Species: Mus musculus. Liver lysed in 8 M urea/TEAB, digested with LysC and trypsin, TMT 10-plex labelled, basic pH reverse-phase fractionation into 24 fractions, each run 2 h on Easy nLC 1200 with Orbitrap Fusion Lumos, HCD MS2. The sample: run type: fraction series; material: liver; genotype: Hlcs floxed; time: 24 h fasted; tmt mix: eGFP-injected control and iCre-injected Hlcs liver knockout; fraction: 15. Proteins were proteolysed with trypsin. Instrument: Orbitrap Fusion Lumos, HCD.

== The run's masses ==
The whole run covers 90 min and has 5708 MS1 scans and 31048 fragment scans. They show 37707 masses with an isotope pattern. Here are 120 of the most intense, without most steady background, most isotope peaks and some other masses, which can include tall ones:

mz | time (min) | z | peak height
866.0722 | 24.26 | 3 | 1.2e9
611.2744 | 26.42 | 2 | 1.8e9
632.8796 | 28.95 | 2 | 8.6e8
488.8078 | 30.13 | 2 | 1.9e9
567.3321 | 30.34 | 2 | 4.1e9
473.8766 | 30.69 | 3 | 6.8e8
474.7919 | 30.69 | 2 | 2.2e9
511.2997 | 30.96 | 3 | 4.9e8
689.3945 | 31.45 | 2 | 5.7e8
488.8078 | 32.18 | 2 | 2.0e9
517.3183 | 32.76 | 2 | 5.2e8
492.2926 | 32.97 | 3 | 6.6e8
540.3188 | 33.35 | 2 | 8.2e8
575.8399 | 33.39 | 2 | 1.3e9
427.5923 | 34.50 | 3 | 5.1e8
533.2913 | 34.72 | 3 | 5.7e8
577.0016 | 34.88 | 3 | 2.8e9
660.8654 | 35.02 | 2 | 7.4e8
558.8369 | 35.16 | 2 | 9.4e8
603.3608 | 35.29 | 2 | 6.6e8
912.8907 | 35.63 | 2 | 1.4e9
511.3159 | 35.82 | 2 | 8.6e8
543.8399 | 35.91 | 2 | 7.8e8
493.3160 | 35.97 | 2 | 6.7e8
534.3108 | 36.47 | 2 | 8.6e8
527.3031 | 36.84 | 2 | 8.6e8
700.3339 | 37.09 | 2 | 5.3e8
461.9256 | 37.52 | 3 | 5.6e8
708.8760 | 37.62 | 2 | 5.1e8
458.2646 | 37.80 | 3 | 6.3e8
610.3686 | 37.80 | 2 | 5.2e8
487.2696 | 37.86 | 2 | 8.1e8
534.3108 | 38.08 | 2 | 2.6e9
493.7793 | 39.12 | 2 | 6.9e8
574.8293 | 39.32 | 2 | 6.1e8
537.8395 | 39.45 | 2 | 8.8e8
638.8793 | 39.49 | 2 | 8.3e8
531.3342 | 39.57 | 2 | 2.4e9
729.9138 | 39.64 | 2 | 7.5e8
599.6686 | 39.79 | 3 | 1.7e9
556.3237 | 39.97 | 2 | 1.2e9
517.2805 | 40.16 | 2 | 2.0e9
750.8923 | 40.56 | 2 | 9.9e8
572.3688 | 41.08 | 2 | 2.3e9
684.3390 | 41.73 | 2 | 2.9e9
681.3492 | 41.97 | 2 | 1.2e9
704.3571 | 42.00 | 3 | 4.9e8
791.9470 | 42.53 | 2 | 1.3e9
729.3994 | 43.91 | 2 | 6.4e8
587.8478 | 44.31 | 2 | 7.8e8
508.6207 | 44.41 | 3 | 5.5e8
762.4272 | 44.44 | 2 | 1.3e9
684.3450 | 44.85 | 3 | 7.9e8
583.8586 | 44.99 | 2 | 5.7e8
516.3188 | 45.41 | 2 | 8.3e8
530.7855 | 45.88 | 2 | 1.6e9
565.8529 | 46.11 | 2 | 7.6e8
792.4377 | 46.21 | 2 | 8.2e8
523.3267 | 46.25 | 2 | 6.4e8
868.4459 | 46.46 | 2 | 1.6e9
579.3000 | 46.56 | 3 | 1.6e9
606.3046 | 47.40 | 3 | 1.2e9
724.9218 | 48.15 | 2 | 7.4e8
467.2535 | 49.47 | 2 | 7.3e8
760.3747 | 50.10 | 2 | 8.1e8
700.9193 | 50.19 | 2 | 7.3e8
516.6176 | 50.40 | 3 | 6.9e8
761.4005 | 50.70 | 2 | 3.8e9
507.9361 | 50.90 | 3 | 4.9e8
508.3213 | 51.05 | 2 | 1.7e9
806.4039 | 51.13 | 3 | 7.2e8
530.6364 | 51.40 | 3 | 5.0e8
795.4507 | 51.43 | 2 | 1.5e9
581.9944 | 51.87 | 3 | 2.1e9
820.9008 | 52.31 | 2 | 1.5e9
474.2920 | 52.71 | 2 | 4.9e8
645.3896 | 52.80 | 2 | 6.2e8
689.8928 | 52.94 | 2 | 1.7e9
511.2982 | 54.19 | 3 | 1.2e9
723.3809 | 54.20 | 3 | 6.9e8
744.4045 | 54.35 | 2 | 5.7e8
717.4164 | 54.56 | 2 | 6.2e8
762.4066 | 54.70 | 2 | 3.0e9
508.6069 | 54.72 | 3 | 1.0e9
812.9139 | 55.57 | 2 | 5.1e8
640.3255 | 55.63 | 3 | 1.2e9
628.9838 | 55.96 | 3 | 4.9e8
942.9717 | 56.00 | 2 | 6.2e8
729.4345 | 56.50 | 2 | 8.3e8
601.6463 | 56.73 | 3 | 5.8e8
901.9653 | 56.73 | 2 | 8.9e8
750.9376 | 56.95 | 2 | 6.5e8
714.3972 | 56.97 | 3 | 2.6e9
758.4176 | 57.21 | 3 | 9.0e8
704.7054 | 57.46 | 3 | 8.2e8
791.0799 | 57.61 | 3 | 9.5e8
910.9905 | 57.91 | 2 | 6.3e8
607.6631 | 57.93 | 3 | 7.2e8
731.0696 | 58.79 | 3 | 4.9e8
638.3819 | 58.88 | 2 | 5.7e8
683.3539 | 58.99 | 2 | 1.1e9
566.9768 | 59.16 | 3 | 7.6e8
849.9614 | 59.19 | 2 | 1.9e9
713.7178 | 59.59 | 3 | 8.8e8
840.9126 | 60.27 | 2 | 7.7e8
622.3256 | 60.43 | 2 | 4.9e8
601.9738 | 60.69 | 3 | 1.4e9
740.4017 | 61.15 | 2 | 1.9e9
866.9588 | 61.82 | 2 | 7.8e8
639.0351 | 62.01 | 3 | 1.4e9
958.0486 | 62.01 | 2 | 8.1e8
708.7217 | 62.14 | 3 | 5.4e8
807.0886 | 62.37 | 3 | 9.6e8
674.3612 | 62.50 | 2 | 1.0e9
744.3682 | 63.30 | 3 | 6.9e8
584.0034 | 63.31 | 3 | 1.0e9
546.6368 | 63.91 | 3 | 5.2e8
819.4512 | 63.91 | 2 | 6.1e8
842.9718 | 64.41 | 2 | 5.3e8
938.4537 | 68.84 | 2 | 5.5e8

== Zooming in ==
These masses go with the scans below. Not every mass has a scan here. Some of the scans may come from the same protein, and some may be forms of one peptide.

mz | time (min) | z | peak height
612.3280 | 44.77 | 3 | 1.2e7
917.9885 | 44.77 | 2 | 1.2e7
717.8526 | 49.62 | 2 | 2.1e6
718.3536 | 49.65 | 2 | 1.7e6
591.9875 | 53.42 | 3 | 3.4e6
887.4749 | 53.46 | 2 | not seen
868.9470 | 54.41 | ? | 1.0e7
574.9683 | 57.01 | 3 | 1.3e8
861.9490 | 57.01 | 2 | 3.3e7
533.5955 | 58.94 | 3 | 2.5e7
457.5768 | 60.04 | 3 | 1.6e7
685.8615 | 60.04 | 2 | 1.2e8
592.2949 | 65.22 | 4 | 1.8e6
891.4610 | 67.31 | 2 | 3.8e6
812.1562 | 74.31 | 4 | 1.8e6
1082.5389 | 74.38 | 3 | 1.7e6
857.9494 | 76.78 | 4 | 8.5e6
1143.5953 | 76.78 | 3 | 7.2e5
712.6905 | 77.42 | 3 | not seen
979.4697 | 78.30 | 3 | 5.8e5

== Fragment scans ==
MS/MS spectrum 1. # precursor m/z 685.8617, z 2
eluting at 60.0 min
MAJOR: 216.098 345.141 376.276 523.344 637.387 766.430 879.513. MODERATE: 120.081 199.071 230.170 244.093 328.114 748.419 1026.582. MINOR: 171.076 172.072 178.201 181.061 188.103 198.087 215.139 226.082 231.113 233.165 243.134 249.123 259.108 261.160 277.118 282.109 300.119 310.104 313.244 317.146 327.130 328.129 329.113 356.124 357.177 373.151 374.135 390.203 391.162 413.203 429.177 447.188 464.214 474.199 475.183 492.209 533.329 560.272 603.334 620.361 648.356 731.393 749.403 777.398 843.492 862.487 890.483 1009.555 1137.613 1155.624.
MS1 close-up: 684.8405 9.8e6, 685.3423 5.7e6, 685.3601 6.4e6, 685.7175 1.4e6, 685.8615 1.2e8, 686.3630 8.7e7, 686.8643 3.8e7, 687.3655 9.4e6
Assignments: 120.081 (Imm-F), 188.103 (a2), 198.087 (b2-H2O), 199.071 (b2-NH3), 215.139 (internal-LE-CO), 216.098 (b2), 226.082 (internal-NE-H2O), 230.170 (cleaved tag), 233.165 (internal-FL-CO), 243.134 (internal-LE), 244.093 (internal-NE), 249.123 (internal-EF-CO), 259.108 (internal-EF-H2O), 261.160 (internal-FL), 277.118 (internal-EF), 317.146 (a3), 327.130 (b3-H2O), 328.114 (b3-NH3), 345.141 (b3), 357.177 (internal-LEN), 373.151 (internal-NEF-H2O), 376.276 (y1), 390.203 (internal-EFL), 391.162 (internal-NEF), 464.214 (a4), 474.199 (b4-H2O), 475.183 (b4-NH3), 492.209 (b4), 523.344 (y2), 620.361 (y3-NH3), 637.387 (y3), 748.419 (y4-H2O), 749.403 (y4-NH3), 766.430 (y4), 862.487 (y5-NH3), 879.513 (y5), 1009.555 (y6-NH3), 1026.582 (y6), 1137.613 (y7-H2O), 1155.624 (y7)
Matches: {"TNEFLENFK(tmt)": "99%"}

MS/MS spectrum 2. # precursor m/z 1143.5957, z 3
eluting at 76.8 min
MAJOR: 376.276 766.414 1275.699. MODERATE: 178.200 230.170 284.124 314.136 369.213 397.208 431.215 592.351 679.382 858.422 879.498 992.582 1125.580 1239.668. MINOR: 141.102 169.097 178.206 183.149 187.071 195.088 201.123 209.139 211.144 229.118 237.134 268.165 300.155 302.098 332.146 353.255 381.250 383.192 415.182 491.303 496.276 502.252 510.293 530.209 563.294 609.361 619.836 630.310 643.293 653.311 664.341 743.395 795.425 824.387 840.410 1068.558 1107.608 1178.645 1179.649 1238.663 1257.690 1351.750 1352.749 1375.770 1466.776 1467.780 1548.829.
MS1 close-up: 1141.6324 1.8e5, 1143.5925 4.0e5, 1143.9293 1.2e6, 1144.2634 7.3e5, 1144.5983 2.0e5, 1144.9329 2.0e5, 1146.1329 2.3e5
Assignments: 141.102 (internal-PA-CO), 169.097 (internal-PA), 183.149 (internal-PL-CO), 187.071 (internal-DA), 195.088 (b2), 201.123 (internal-IS), 209.139 (internal-HV-CO), 211.144 (internal-PL), 229.118 (internal-LD), 230.170 (cleaved tag), 237.134 (internal-HV), 268.165 (internal-PLG), 284.124 (internal-PAD), 300.155 (internal-LDA), 302.098 (internal-DAD), 314.136 (b3-H2O), 332.146 (b3), 376.276 (y1), 381.250 (internal-PLGI), 383.192 (internal-DPLG), 397.208 (internal-PADI), 415.182 (internal-LDAD), 431.215 (b4), 491.303 (y2), 502.252 (b5), 510.293 (internal-PADII), 563.294 (b11++), 592.351 (y3), 609.361 (internal-PLGILD), 619.836 (b12++), 630.310 (b6), 679.382 (y4), 743.395 (b7), 766.414 (y5), 840.410 (b8-H2O), 858.422 (b8), 879.498 (y6), 992.582 (y7), 1068.558 (b10), 1107.608 (y8), 1125.580 (b11), 1178.645 (y9), 1179.649 (y9 13C), 1238.663 (b12), 1239.668 (b12 13C), 1257.690 (y10-H2O), 1275.699 (y10), 1351.750 (b13), 1352.749 (b13 13C), 1466.776 (b14), 1467.780 (b14 13C), 1548.829 (y13)
Matches: {"GHHVAQLDPLGILDADLDSSVPADIISSTDK(tmt)": "99%"}

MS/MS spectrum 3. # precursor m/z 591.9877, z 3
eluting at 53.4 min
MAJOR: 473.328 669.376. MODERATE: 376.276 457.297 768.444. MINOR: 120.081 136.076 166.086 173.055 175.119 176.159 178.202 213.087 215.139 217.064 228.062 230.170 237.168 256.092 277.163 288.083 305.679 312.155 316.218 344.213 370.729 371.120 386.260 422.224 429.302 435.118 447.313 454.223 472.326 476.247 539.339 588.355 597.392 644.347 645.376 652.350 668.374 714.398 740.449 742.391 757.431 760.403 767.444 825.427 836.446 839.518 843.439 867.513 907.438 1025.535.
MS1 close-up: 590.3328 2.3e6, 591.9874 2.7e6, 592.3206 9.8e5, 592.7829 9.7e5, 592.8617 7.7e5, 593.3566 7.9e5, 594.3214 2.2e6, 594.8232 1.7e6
Assignments: 173.055 (internal-N(deam)G), 213.087 (internal-PD), 230.170 (cleaved tag), 237.168 (y2++), 288.083 (internal-N(deam)GD), 312.155 (internal-PDV), 316.218 (a1), 344.213 (b1), 376.276 (y1), 422.224 (y6-CH4SO++), 429.302 (a2), 435.118 (internal-M(ox)N(deam)GD), 454.223 (y6++), 457.297 (b2), 473.328 (y2), 588.355 (y3), 645.376 (y4), 652.350 (b4-NH3), 669.376 (b4), 740.449 (a5), 742.391 (y5-H2O), 760.403 (y5), 768.444 (b5), 839.518 (a6), 843.439 (y6-CH4SO), 867.513 (b6), 907.438 (y6)
Matches: {"(tmt)-NLPDVVM(ox)N(deam)GDPK(tmt)": "90%"}

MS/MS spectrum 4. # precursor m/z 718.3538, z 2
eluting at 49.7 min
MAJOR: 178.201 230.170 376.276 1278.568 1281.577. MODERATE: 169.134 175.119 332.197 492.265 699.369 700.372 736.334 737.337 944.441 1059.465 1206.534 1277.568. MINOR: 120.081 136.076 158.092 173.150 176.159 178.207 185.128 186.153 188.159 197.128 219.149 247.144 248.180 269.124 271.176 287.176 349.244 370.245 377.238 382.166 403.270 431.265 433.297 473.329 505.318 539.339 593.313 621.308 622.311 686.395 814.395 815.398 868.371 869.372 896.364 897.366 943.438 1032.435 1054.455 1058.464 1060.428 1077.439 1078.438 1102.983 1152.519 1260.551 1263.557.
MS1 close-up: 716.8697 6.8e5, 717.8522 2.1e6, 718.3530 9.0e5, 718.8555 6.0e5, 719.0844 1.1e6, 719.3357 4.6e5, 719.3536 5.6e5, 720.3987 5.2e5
Assignments: 120.081 (Imm-F), 136.076 (Imm-Y), 230.170 (cleaved tag), 349.244 (a1), 376.276 (y1), 377.238 (b1), 492.265 (b2), 539.339 (y2), 593.313 (a3), 621.308 (b3), 622.311 (b3 13C), 699.369 (y3), 700.372 (y3 13C), 736.334 (b4), 737.337 (b4 13C), 814.395 (y4), 815.398 (y4 13C), 868.371 (a5), 869.372 (a5 13C), 896.364 (b5), 897.366 (b5 13C), 943.438 (y5), 944.441 (y5 13C), 1058.464 (y6), 1059.465 (y6 13C)
Matches: {"(tmt)-FDEDC(cam)YK(tmt) via the M+1 peak": "99%"}

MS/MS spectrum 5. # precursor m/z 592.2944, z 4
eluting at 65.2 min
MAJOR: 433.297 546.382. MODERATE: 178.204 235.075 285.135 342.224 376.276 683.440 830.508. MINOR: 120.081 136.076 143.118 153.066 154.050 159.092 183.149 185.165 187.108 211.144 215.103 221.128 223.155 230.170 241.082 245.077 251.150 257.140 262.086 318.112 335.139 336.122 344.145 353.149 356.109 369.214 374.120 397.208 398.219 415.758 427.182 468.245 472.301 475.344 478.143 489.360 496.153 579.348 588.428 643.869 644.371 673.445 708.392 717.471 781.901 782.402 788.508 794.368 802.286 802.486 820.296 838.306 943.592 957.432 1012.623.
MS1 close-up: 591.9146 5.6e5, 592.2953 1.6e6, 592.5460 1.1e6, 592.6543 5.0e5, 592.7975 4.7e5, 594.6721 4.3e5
Assignments: 120.081 (Imm-F), 187.108 (internal-DV-CO), 215.103 (internal-DV), 223.155 (internal-HI-CO), 230.170 (cleaved tag), 235.075 (b2), 245.077 (internal-ED), 251.150 (internal-HI), 257.140 (internal-FH-CO), 262.086 (internal-TC(cam)), 285.135 (internal-FH), 318.112 (b3-H2O), 336.122 (b3), 342.224 (y4++), 344.145 (internal-EDV), 356.109 (internal-EED-H2O), 374.120 (internal-EED), 376.276 (y1), 398.219 (internal-LFH), 415.758 (y5++), 433.297 (y2), 472.301 (y6++), 478.143 (b4-H2O), 496.153 (b4), 546.382 (y3), 579.348 (y8++), 643.869 (y9++), 644.371 (y9++ 13C), 683.440 (y4), 708.392 (y10++), 820.296 (b8-H2O), 830.508 (y5), 838.306 (b8), 943.592 (y6)
Matches: {"SM(ox)TC(cam)PSTGLEEDVLFHIGK(tmt)": "99%"}

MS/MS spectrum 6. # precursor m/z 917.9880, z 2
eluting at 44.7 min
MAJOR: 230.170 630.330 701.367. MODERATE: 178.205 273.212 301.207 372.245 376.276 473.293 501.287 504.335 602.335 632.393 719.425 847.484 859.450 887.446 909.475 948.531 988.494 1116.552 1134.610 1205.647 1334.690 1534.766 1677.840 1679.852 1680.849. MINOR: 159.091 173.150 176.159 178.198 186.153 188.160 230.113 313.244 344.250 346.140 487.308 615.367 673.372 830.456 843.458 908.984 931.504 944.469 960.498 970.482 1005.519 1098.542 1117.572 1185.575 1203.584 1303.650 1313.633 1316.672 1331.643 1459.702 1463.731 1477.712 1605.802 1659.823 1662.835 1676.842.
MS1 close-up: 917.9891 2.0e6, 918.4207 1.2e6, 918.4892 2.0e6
Assignments: 159.091 (Imm-W), 230.113 (internal-TQ), 230.170 (cleaved tag), 273.212 (a1), 301.207 (b1), 344.250 (a2), 372.245 (b2), 376.276 (y1), 473.293 (a3), 487.308 (y2-NH3), 501.287 (b3), 504.335 (y2), 602.335 (a4), 615.367 (y3-NH3), 630.330 (b4), 632.393 (y3), 673.372 (a5), 701.367 (b5), 719.425 (y4), 830.456 (y5-NH3), 847.484 (y5), 859.450 (a6), 887.446 (b6), 908.984 (p-H2O++), 909.475 (p-NH3++), 931.504 (y6-NH3), 948.531 (y6), 960.498 (a7), 970.482 (b7-H2O), 988.494 (b7), 1098.542 (b8-H2O), 1116.552 (b8), 1134.610 (y7), 1185.575 (b9-H2O), 1203.584 (b9), 1205.647 (y8), 1303.650 (a10), 1313.633 (b10-H2O), 1316.672 (y9-H2O), 1331.643 (b10), 1334.690 (y9), 1459.702 (b11), 1463.731 (y10), 1534.766 (y11)
Matches: {"(tmt)-AAEEAWTQSQQK(tmt)": "99%"}

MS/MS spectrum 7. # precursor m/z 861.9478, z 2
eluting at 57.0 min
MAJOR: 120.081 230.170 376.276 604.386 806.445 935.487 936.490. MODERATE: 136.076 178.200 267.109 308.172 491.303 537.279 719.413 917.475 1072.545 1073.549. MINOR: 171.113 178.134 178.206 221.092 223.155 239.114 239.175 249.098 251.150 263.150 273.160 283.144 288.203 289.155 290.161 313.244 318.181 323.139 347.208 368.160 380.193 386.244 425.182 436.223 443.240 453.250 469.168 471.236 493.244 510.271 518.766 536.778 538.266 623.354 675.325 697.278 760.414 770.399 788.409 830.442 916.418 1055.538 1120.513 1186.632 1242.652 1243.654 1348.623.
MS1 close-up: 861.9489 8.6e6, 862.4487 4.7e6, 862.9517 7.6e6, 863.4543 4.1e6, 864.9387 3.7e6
Assignments: 120.081 (Imm-F), 136.076 (Imm-Y), 171.113 (b2), 221.092 (internal-YG), 223.155 (internal-LH-CO), 230.170 (cleaved tag), 239.114 (internal-HE-CO), 249.098 (internal-HE-H2O), 251.150 (internal-LH), 267.109 (internal-HE), 308.172 (internal-GLH), 318.181 (b3), 368.160 (internal-GFY), 376.276 (y1), 380.193 (internal-LHE), 425.182 (internal-GFYG), 469.168 (internal-HESD), 471.236 (internal-YGLH), 491.303 (y2), 510.271 (a5), 536.778 (y7++), 538.266 (b5), 604.386 (y3), 719.413 (y4), 760.414 (a7), 770.399 (b7-H2O), 788.409 (b7), 806.445 (y5), 917.475 (y6-H2O), 935.487 (y6), 936.490 (y6 13C), 1072.545 (y7), 1242.652 (y9)
Matches: {"LGFYGLHESDLDK(tmt)": "99%"}

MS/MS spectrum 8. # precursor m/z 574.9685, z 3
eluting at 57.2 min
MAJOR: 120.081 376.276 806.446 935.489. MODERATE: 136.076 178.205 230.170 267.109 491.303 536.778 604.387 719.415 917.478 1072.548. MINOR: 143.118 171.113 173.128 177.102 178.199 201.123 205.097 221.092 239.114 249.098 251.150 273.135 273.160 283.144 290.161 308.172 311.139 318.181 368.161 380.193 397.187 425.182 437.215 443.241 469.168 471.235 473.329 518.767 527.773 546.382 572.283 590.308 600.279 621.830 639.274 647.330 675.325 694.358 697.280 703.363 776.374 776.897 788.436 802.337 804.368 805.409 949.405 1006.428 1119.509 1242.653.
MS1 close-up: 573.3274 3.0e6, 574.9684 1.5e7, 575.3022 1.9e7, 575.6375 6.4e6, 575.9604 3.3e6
The same neutral mass as scan 7, at another charge and at about the same time. The peaks in common include that scan's y2, y3, y4, y5, y6, y7, y7++ and y9.
Assignments: 120.081 (Imm-F), 136.076 (Imm-Y), 143.118 (a2), 171.113 (b2), 177.102 (internal-GF-CO), 205.097 (internal-GF), 221.092 (internal-YG), 230.170 (cleaved tag), 239.114 (internal-HE-CO), 249.098 (internal-HE-H2O), 251.150 (internal-LH), 267.109 (internal-HE), 283.144 (internal-FY-CO), 308.172 (internal-GLH), 311.139 (internal-FY), 318.181 (b3), 368.161 (internal-GFY), 376.276 (y1), 380.193 (internal-LHE), 425.182 (internal-GFYG), 437.215 (internal-GLHE), 469.168 (internal-HESD), 471.235 (internal-YGLH), 491.303 (y2), 527.773 (y7-H2O++), 536.778 (y7++), 604.387 (y3), 621.830 (y9++), 694.358 (y10-H2O++), 703.363 (y10++), 719.415 (y4), 776.897 (y11++), 788.436 (y5-H2O), 805.409 (y12++), 806.446 (y5), 917.478 (y6-H2O), 935.489 (y6), 1072.548 (y7), 1119.509 (b10), 1242.653 (y9)
Matches: {"LGFYGLHESDLDK(tmt)": "99%"}

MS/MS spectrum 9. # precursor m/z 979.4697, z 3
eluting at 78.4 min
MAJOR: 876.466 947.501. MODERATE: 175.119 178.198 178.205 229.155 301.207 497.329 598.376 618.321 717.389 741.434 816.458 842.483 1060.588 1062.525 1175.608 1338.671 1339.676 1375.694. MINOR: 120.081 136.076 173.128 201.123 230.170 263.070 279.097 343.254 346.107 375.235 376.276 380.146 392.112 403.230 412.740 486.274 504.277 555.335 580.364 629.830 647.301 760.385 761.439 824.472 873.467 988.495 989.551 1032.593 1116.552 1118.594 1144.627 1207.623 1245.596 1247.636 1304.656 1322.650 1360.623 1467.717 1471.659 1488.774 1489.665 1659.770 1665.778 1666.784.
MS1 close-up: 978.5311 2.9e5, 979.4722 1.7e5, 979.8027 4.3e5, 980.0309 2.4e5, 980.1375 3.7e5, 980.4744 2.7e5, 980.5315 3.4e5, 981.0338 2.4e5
Assignments: 136.076 (Imm-Y), 173.128 (internal-VT-CO), 175.119 (y1), 201.123 (internal-VT), 230.170 (cleaved tag), 263.070 (internal-M(ox)D), 279.097 (internal-YD), 301.207 (b1), 375.235 (y3), 380.146 (internal-TYD), 392.112 (internal-DM(ox)E), 497.329 (b3), 504.277 (y4), 580.364 (b4-H2O), 598.376 (b4), 618.321 (y5), 647.301 (internal-PVTYDA), 717.389 (y6), 761.439 (b5), 816.458 (y7), 876.466 (b6), 947.501 (b7), 1032.593 (a8), 1060.588 (b8), 1062.525 (y9), 1175.608 (y10), 1207.623 (b9), 1322.650 (b10), 1338.671 (y11), 1339.676 (y11 13C), 1467.717 (y12), 1665.778 (y14-CH4SO), 1666.784 (y14-CH4SO 13C)
Matches: {"(tmt)-APVTYDALM(ox)DM(ox)EYLDMVVNESLR": "99%"}

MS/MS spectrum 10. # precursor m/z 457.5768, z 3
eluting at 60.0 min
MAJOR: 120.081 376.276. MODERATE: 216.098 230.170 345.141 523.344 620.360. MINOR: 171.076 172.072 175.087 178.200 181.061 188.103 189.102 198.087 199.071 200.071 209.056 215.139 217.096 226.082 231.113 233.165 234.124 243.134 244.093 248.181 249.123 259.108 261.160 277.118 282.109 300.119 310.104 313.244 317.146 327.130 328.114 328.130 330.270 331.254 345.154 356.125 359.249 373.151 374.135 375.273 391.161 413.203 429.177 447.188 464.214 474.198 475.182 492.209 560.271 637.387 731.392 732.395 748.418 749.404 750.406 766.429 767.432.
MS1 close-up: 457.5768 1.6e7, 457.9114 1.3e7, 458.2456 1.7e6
Same neutral mass as scan 1, in a different charge state and at about the same time. The peaks in common include that scan's b2, b3, b4, y1, y2, y3 and y4.
Assignments: 120.081 (Imm-F), 188.103 (a2), 198.087 (b2-H2O), 199.071 (b2-NH3), 215.139 (internal-LE-CO), 216.098 (b2), 226.082 (internal-NE-H2O), 230.170 (cleaved tag), 233.165 (internal-FL-CO), 243.134 (internal-LE), 244.093 (internal-NE), 249.123 (internal-EF-CO), 259.108 (internal-EF-H2O), 261.160 (internal-FL), 277.118 (internal-EF), 317.146 (a3), 327.130 (b3-H2O), 328.114 (b3-NH3), 345.141 (b3), 359.249 (y1-NH3), 373.151 (internal-NEF-H2O), 376.276 (y1), 391.161 (internal-NEF), 464.214 (a4), 474.198 (b4-H2O), 475.182 (b4-NH3), 492.209 (b4), 523.344 (y2), 620.360 (y3-NH3), 637.387 (y3), 748.418 (y4-H2O), 749.404 (y4-NH3), 766.429 (y4)
Matches: {"TNEFLENFK(tmt)": "99%"}

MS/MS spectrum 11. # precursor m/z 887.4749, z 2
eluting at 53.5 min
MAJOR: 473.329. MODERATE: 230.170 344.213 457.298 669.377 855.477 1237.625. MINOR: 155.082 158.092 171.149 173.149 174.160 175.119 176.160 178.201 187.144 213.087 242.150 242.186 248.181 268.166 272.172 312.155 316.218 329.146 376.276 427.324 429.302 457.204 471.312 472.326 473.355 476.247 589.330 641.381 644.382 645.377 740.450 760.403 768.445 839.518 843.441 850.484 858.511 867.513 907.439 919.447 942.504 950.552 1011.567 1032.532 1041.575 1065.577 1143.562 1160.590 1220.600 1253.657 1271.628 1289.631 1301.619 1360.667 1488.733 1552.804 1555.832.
Same neutral mass as scan 3, at another charge and at about the same time. The peaks in common include that scan's b4, b5, b6, y1, y2, y4, y5 and y6.
Assignments: 213.087 (internal-PD), 230.170 (cleaved tag), 312.155 (internal-PDV), 316.218 (a1), 344.213 (b1), 376.276 (y1), 429.302 (a2), 457.298 (b2), 473.329 (y2), 641.381 (a4), 645.377 (y4), 669.377 (b4), 740.450 (a5), 760.403 (y5), 768.445 (b5), 839.518 (a6), 843.441 (y6-CH4SO), 850.484 (b6-NH3), 855.477 (p-CH4SO++), 867.513 (b6), 907.439 (y6), 942.504 (y7-CH4SO), 950.552 (b7-CH4SO), 1041.575 (y8-CH4SO), 1065.577 (b8-CH4SO), 1220.600 (y9), 1237.625 (b10-CH4SO), 1253.657 (y10-CH4SO), 1301.619 (b10)
Matches: {"(tmt)-NLPDVVM(ox)N(deam)GDPK(tmt)": "99%"}

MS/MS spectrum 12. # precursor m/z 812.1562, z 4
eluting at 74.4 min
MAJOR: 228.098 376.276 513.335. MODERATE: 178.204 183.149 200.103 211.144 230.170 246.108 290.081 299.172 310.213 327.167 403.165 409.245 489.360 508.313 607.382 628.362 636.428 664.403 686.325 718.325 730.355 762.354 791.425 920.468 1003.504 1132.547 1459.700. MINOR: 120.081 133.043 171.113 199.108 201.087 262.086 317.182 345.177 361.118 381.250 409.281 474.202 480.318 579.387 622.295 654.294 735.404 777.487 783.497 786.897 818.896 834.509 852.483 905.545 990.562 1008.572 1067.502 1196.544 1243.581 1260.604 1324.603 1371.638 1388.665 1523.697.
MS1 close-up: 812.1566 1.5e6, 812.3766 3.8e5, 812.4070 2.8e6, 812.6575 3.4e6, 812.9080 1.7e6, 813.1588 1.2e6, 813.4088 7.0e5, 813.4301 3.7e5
Assignments: 133.043 (Imm-C(cam)), 171.113 (internal-GL), 183.149 (internal-PL-CO), 199.108 (internal-PT), 200.103 (internal-AQ), 211.144 (internal-PL), 228.098 (b3-H2O), 230.170 (cleaved tag), 246.108 (b3), 262.086 (internal-C(cam)E-CO), 290.081 (internal-C(cam)E), 299.172 (internal-GLGA), 310.213 (internal-PLV), 317.182 (a4), 327.167 (b4-H2O), 345.177 (b4), 361.118 (internal-AC(cam)E), 376.276 (y1), 403.165 (internal-C(cam)EL), 409.245 (internal-PTPL), 409.281 (internal-PLVV), 474.202 (internal-AC(cam)EL), 508.313 (internal-PTPLV), 513.335 (y2), 579.387 (internal-PLVVGL), 607.382 (internal-PTPLVV), 628.362 (y3), 654.294 (y8-NH3++), 718.325 (y9-NH3++), 730.355 (y10-CH4SO++), 735.404 (b8-H2O), 762.354 (y10++), 786.897 (y11-CH4SO++), 791.425 (y4), 818.896 (y11++), 852.483 (b9), 920.468 (y5), 990.562 (b11-H2O), 1003.504 (y6-CH4SO), 1008.572 (b11), 1067.502 (y6), 1132.547 (y7-CH4SO), 1196.544 (y7), 1260.604 (y8-CH4SO), 1324.603 (y8), 1388.665 (y9-CH4SO), 1459.700 (y10-CH4SO), 1523.697 (y10)
Matches: {"SGTVPTPLVVGLGAAC(cam)ELAQQEM(ox)EYDHK(tmt)": "99%"}

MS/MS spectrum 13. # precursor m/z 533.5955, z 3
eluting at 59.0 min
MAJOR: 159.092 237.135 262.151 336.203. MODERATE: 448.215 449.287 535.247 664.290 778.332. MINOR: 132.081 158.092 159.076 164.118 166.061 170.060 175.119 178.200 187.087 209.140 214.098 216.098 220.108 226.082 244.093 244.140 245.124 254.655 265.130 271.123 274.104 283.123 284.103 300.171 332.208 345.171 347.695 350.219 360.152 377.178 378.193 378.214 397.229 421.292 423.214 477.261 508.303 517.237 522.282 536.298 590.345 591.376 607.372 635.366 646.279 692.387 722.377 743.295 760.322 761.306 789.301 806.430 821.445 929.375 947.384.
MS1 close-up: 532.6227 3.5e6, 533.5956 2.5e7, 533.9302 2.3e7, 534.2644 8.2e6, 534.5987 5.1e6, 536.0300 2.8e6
Assignments: 158.092 (y1-NH3), 159.076 (internal-SA), 159.092 (Imm-W), 175.119 (y1), 209.140 (a2), 216.098 (y4-NH3++), 226.082 (internal-NE-H2O), 237.135 (b2), 244.093 (internal-NE), 244.140 (y2-H2O), 245.124 (y2-NH3), 262.151 (y2), 274.104 (internal-SAD), 300.171 (internal-LW), 336.203 (b3), 350.219 (internal-HVL), 360.152 (y3-NH3), 377.178 (y3), 421.292 (a4), 448.215 (y4), 449.287 (b4), 517.237 (y5-H2O), 535.247 (y5), 536.298 (internal-HVLW), 607.372 (a5), 635.366 (b5), 646.279 (y6-H2O), 664.290 (y6), 760.322 (y7-H2O), 761.306 (y7-NH3), 778.332 (y7), 821.445 (b6), 947.384 (y8-NH3)
Matches: {"VHVLWWNESADSR": "99%"}

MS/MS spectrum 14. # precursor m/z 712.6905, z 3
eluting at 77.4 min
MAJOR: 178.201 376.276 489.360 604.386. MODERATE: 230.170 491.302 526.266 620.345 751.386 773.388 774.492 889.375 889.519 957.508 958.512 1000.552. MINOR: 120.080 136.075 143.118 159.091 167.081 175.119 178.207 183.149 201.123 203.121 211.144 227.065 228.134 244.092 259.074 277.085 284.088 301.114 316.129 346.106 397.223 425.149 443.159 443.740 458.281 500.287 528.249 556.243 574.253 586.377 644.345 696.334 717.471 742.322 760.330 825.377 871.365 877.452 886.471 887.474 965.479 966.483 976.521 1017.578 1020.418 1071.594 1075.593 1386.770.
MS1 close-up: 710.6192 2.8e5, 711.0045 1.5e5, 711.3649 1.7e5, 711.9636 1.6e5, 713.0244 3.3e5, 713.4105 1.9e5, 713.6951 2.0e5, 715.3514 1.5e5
Assignments: 159.091 (Imm-W), 183.149 (internal-PL-CO), 211.144 (internal-PL), 228.134 (internal-VQ), 230.170 (cleaved tag), 244.092 (internal-QD), 259.074 (b2-H2O), 277.085 (b2), 301.114 (internal-QDG), 316.129 (internal-WE), 346.106 (b3-H2O), 376.276 (y1), 397.223 (internal-PLW), 443.159 (b4-H2O), 489.360 (y2), 500.287 (y7-H2O++), 526.266 (internal-PLWE), 556.243 (b5-H2O), 574.253 (b5), 586.377 (y3-H2O), 604.386 (y3), 696.334 (b6-CH4SO), 717.471 (y4), 742.322 (b6-H2O), 760.330 (b6), 773.388 (y11-NH3++), 774.492 (y5), 825.377 (b7-CH4SO), 871.365 (b7-H2O), 889.375 (b7), 889.519 (y6), 1000.552 (y7-NH3), 1017.578 (y7), 1020.418 (b8)
Matches: {"EM(ox)SPLWEMVQDGIDLK(tmt)": "99%"}

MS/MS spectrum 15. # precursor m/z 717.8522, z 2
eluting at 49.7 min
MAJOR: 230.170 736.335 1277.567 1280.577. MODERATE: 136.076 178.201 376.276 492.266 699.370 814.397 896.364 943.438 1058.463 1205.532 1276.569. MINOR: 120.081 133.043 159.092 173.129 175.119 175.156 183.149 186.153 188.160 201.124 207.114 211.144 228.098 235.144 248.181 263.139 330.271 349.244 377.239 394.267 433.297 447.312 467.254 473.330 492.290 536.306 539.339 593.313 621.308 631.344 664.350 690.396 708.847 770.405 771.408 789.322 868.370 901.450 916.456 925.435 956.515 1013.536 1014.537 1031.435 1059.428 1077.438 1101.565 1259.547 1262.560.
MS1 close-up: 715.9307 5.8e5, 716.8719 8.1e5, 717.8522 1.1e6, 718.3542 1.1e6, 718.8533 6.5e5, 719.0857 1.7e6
Assignments: 120.081 (Imm-F), 133.043 (Imm-C(cam)), 136.076 (Imm-Y), 230.170 (cleaved tag), 349.244 (a1), 376.276 (y1), 377.239 (b1), 492.266 (b2), 539.339 (y2), 593.313 (a3), 621.308 (b3), 699.370 (y3), 708.847 (p-H2O++), 736.335 (b4), 814.397 (y4), 868.370 (a5), 896.364 (b5), 925.435 (y5-H2O), 943.438 (y5), 1031.435 (a6), 1058.463 (y6), 1059.428 (b6)
Matches: {"(tmt)-FDEDC(cam)YK(tmt)": "99%"}

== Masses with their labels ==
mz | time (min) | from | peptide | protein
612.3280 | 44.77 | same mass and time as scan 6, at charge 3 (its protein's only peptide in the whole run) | (tmt)-AAEEAWTQSQQK(tmt) | Dnajc1 (rests on one peptide)
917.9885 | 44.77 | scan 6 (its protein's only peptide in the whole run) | (tmt)-AAEEAWTQSQQK(tmt) | Dnajc1 (rests on one peptide)
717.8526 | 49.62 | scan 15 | (tmt)-FDEDC(cam)YK(tmt) | Cyp3a25
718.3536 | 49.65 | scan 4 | (tmt)-FDEDC(cam)YK(tmt) via the M+1 peak | Cyp3a25
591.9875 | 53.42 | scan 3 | (tmt)-NLPDVVM(ox)N(deam)GDPK(tmt) | Nfs1
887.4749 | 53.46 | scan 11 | (tmt)-NLPDVVM(ox)N(deam)GDPK(tmt) | Nfs1
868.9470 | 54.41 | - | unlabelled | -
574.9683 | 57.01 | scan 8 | LGFYGLHESDLDK(tmt) | Ogdh
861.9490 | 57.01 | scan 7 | LGFYGLHESDLDK(tmt) | Ogdh
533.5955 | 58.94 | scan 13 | VHVLWWNESADSR | Nipsnap3b
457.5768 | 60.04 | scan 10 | TNEFLENFK(tmt) | Nipsnap3b
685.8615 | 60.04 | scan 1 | TNEFLENFK(tmt) | Nipsnap3b
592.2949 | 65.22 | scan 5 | SM(ox)TC(cam)PSTGLEEDVLFHIGK(tmt) | Ogdh
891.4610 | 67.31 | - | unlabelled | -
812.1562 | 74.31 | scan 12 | SGTVPTPLVVGLGAAC(cam)ELAQQEM(ox)EYDHK(tmt) | Nfs1
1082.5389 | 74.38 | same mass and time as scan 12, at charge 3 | SGTVPTPLVVGLGAAC(cam)ELAQQEM(ox)EYDHK(tmt) | Nfs1
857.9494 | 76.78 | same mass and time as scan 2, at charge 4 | GHHVAQLDPLGILDADLDSSVPADIISSTDK(tmt) | Ogdh
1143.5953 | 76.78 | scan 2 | GHHVAQLDPLGILDADLDSSVPADIISSTDK(tmt) | Ogdh
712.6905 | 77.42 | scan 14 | EM(ox)SPLWEMVQDGIDLK(tmt) | Nfs1
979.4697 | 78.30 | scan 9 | (tmt)-APVTYDALM(ox)DM(ox)EYLDMVVNESLR | Cyp3a25

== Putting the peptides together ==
- Scans 1, 10 and 13: 2 peptides of Protein NipSnap homolog 3B (Nipsnap3b, Q9CQE1). These scans cover residues 49-57 and 194-206 of its 247 residues.
- Scans 2, 5, 7 and 8: 3 peptides of 2-oxoglutarate dehydrogenase complex component E1 (Ogdh, Q60597). These scans cover residues 141-184 and 601-619 of its 1023 residues.
- Scans 3, 11, 12 and 14: 3 peptides of Cysteine desulfurase (Nfs1, Q9Z1J3). These scans cover residues 295-322, 338-349 and 437-452 of its 459 residues.
- Scans 4, 9 and 15: 2 peptides of Cytochrome P450 3A25 (Cyp3a25, O09158). These scans cover residues 60-66 and 343-365 of its 503 residues.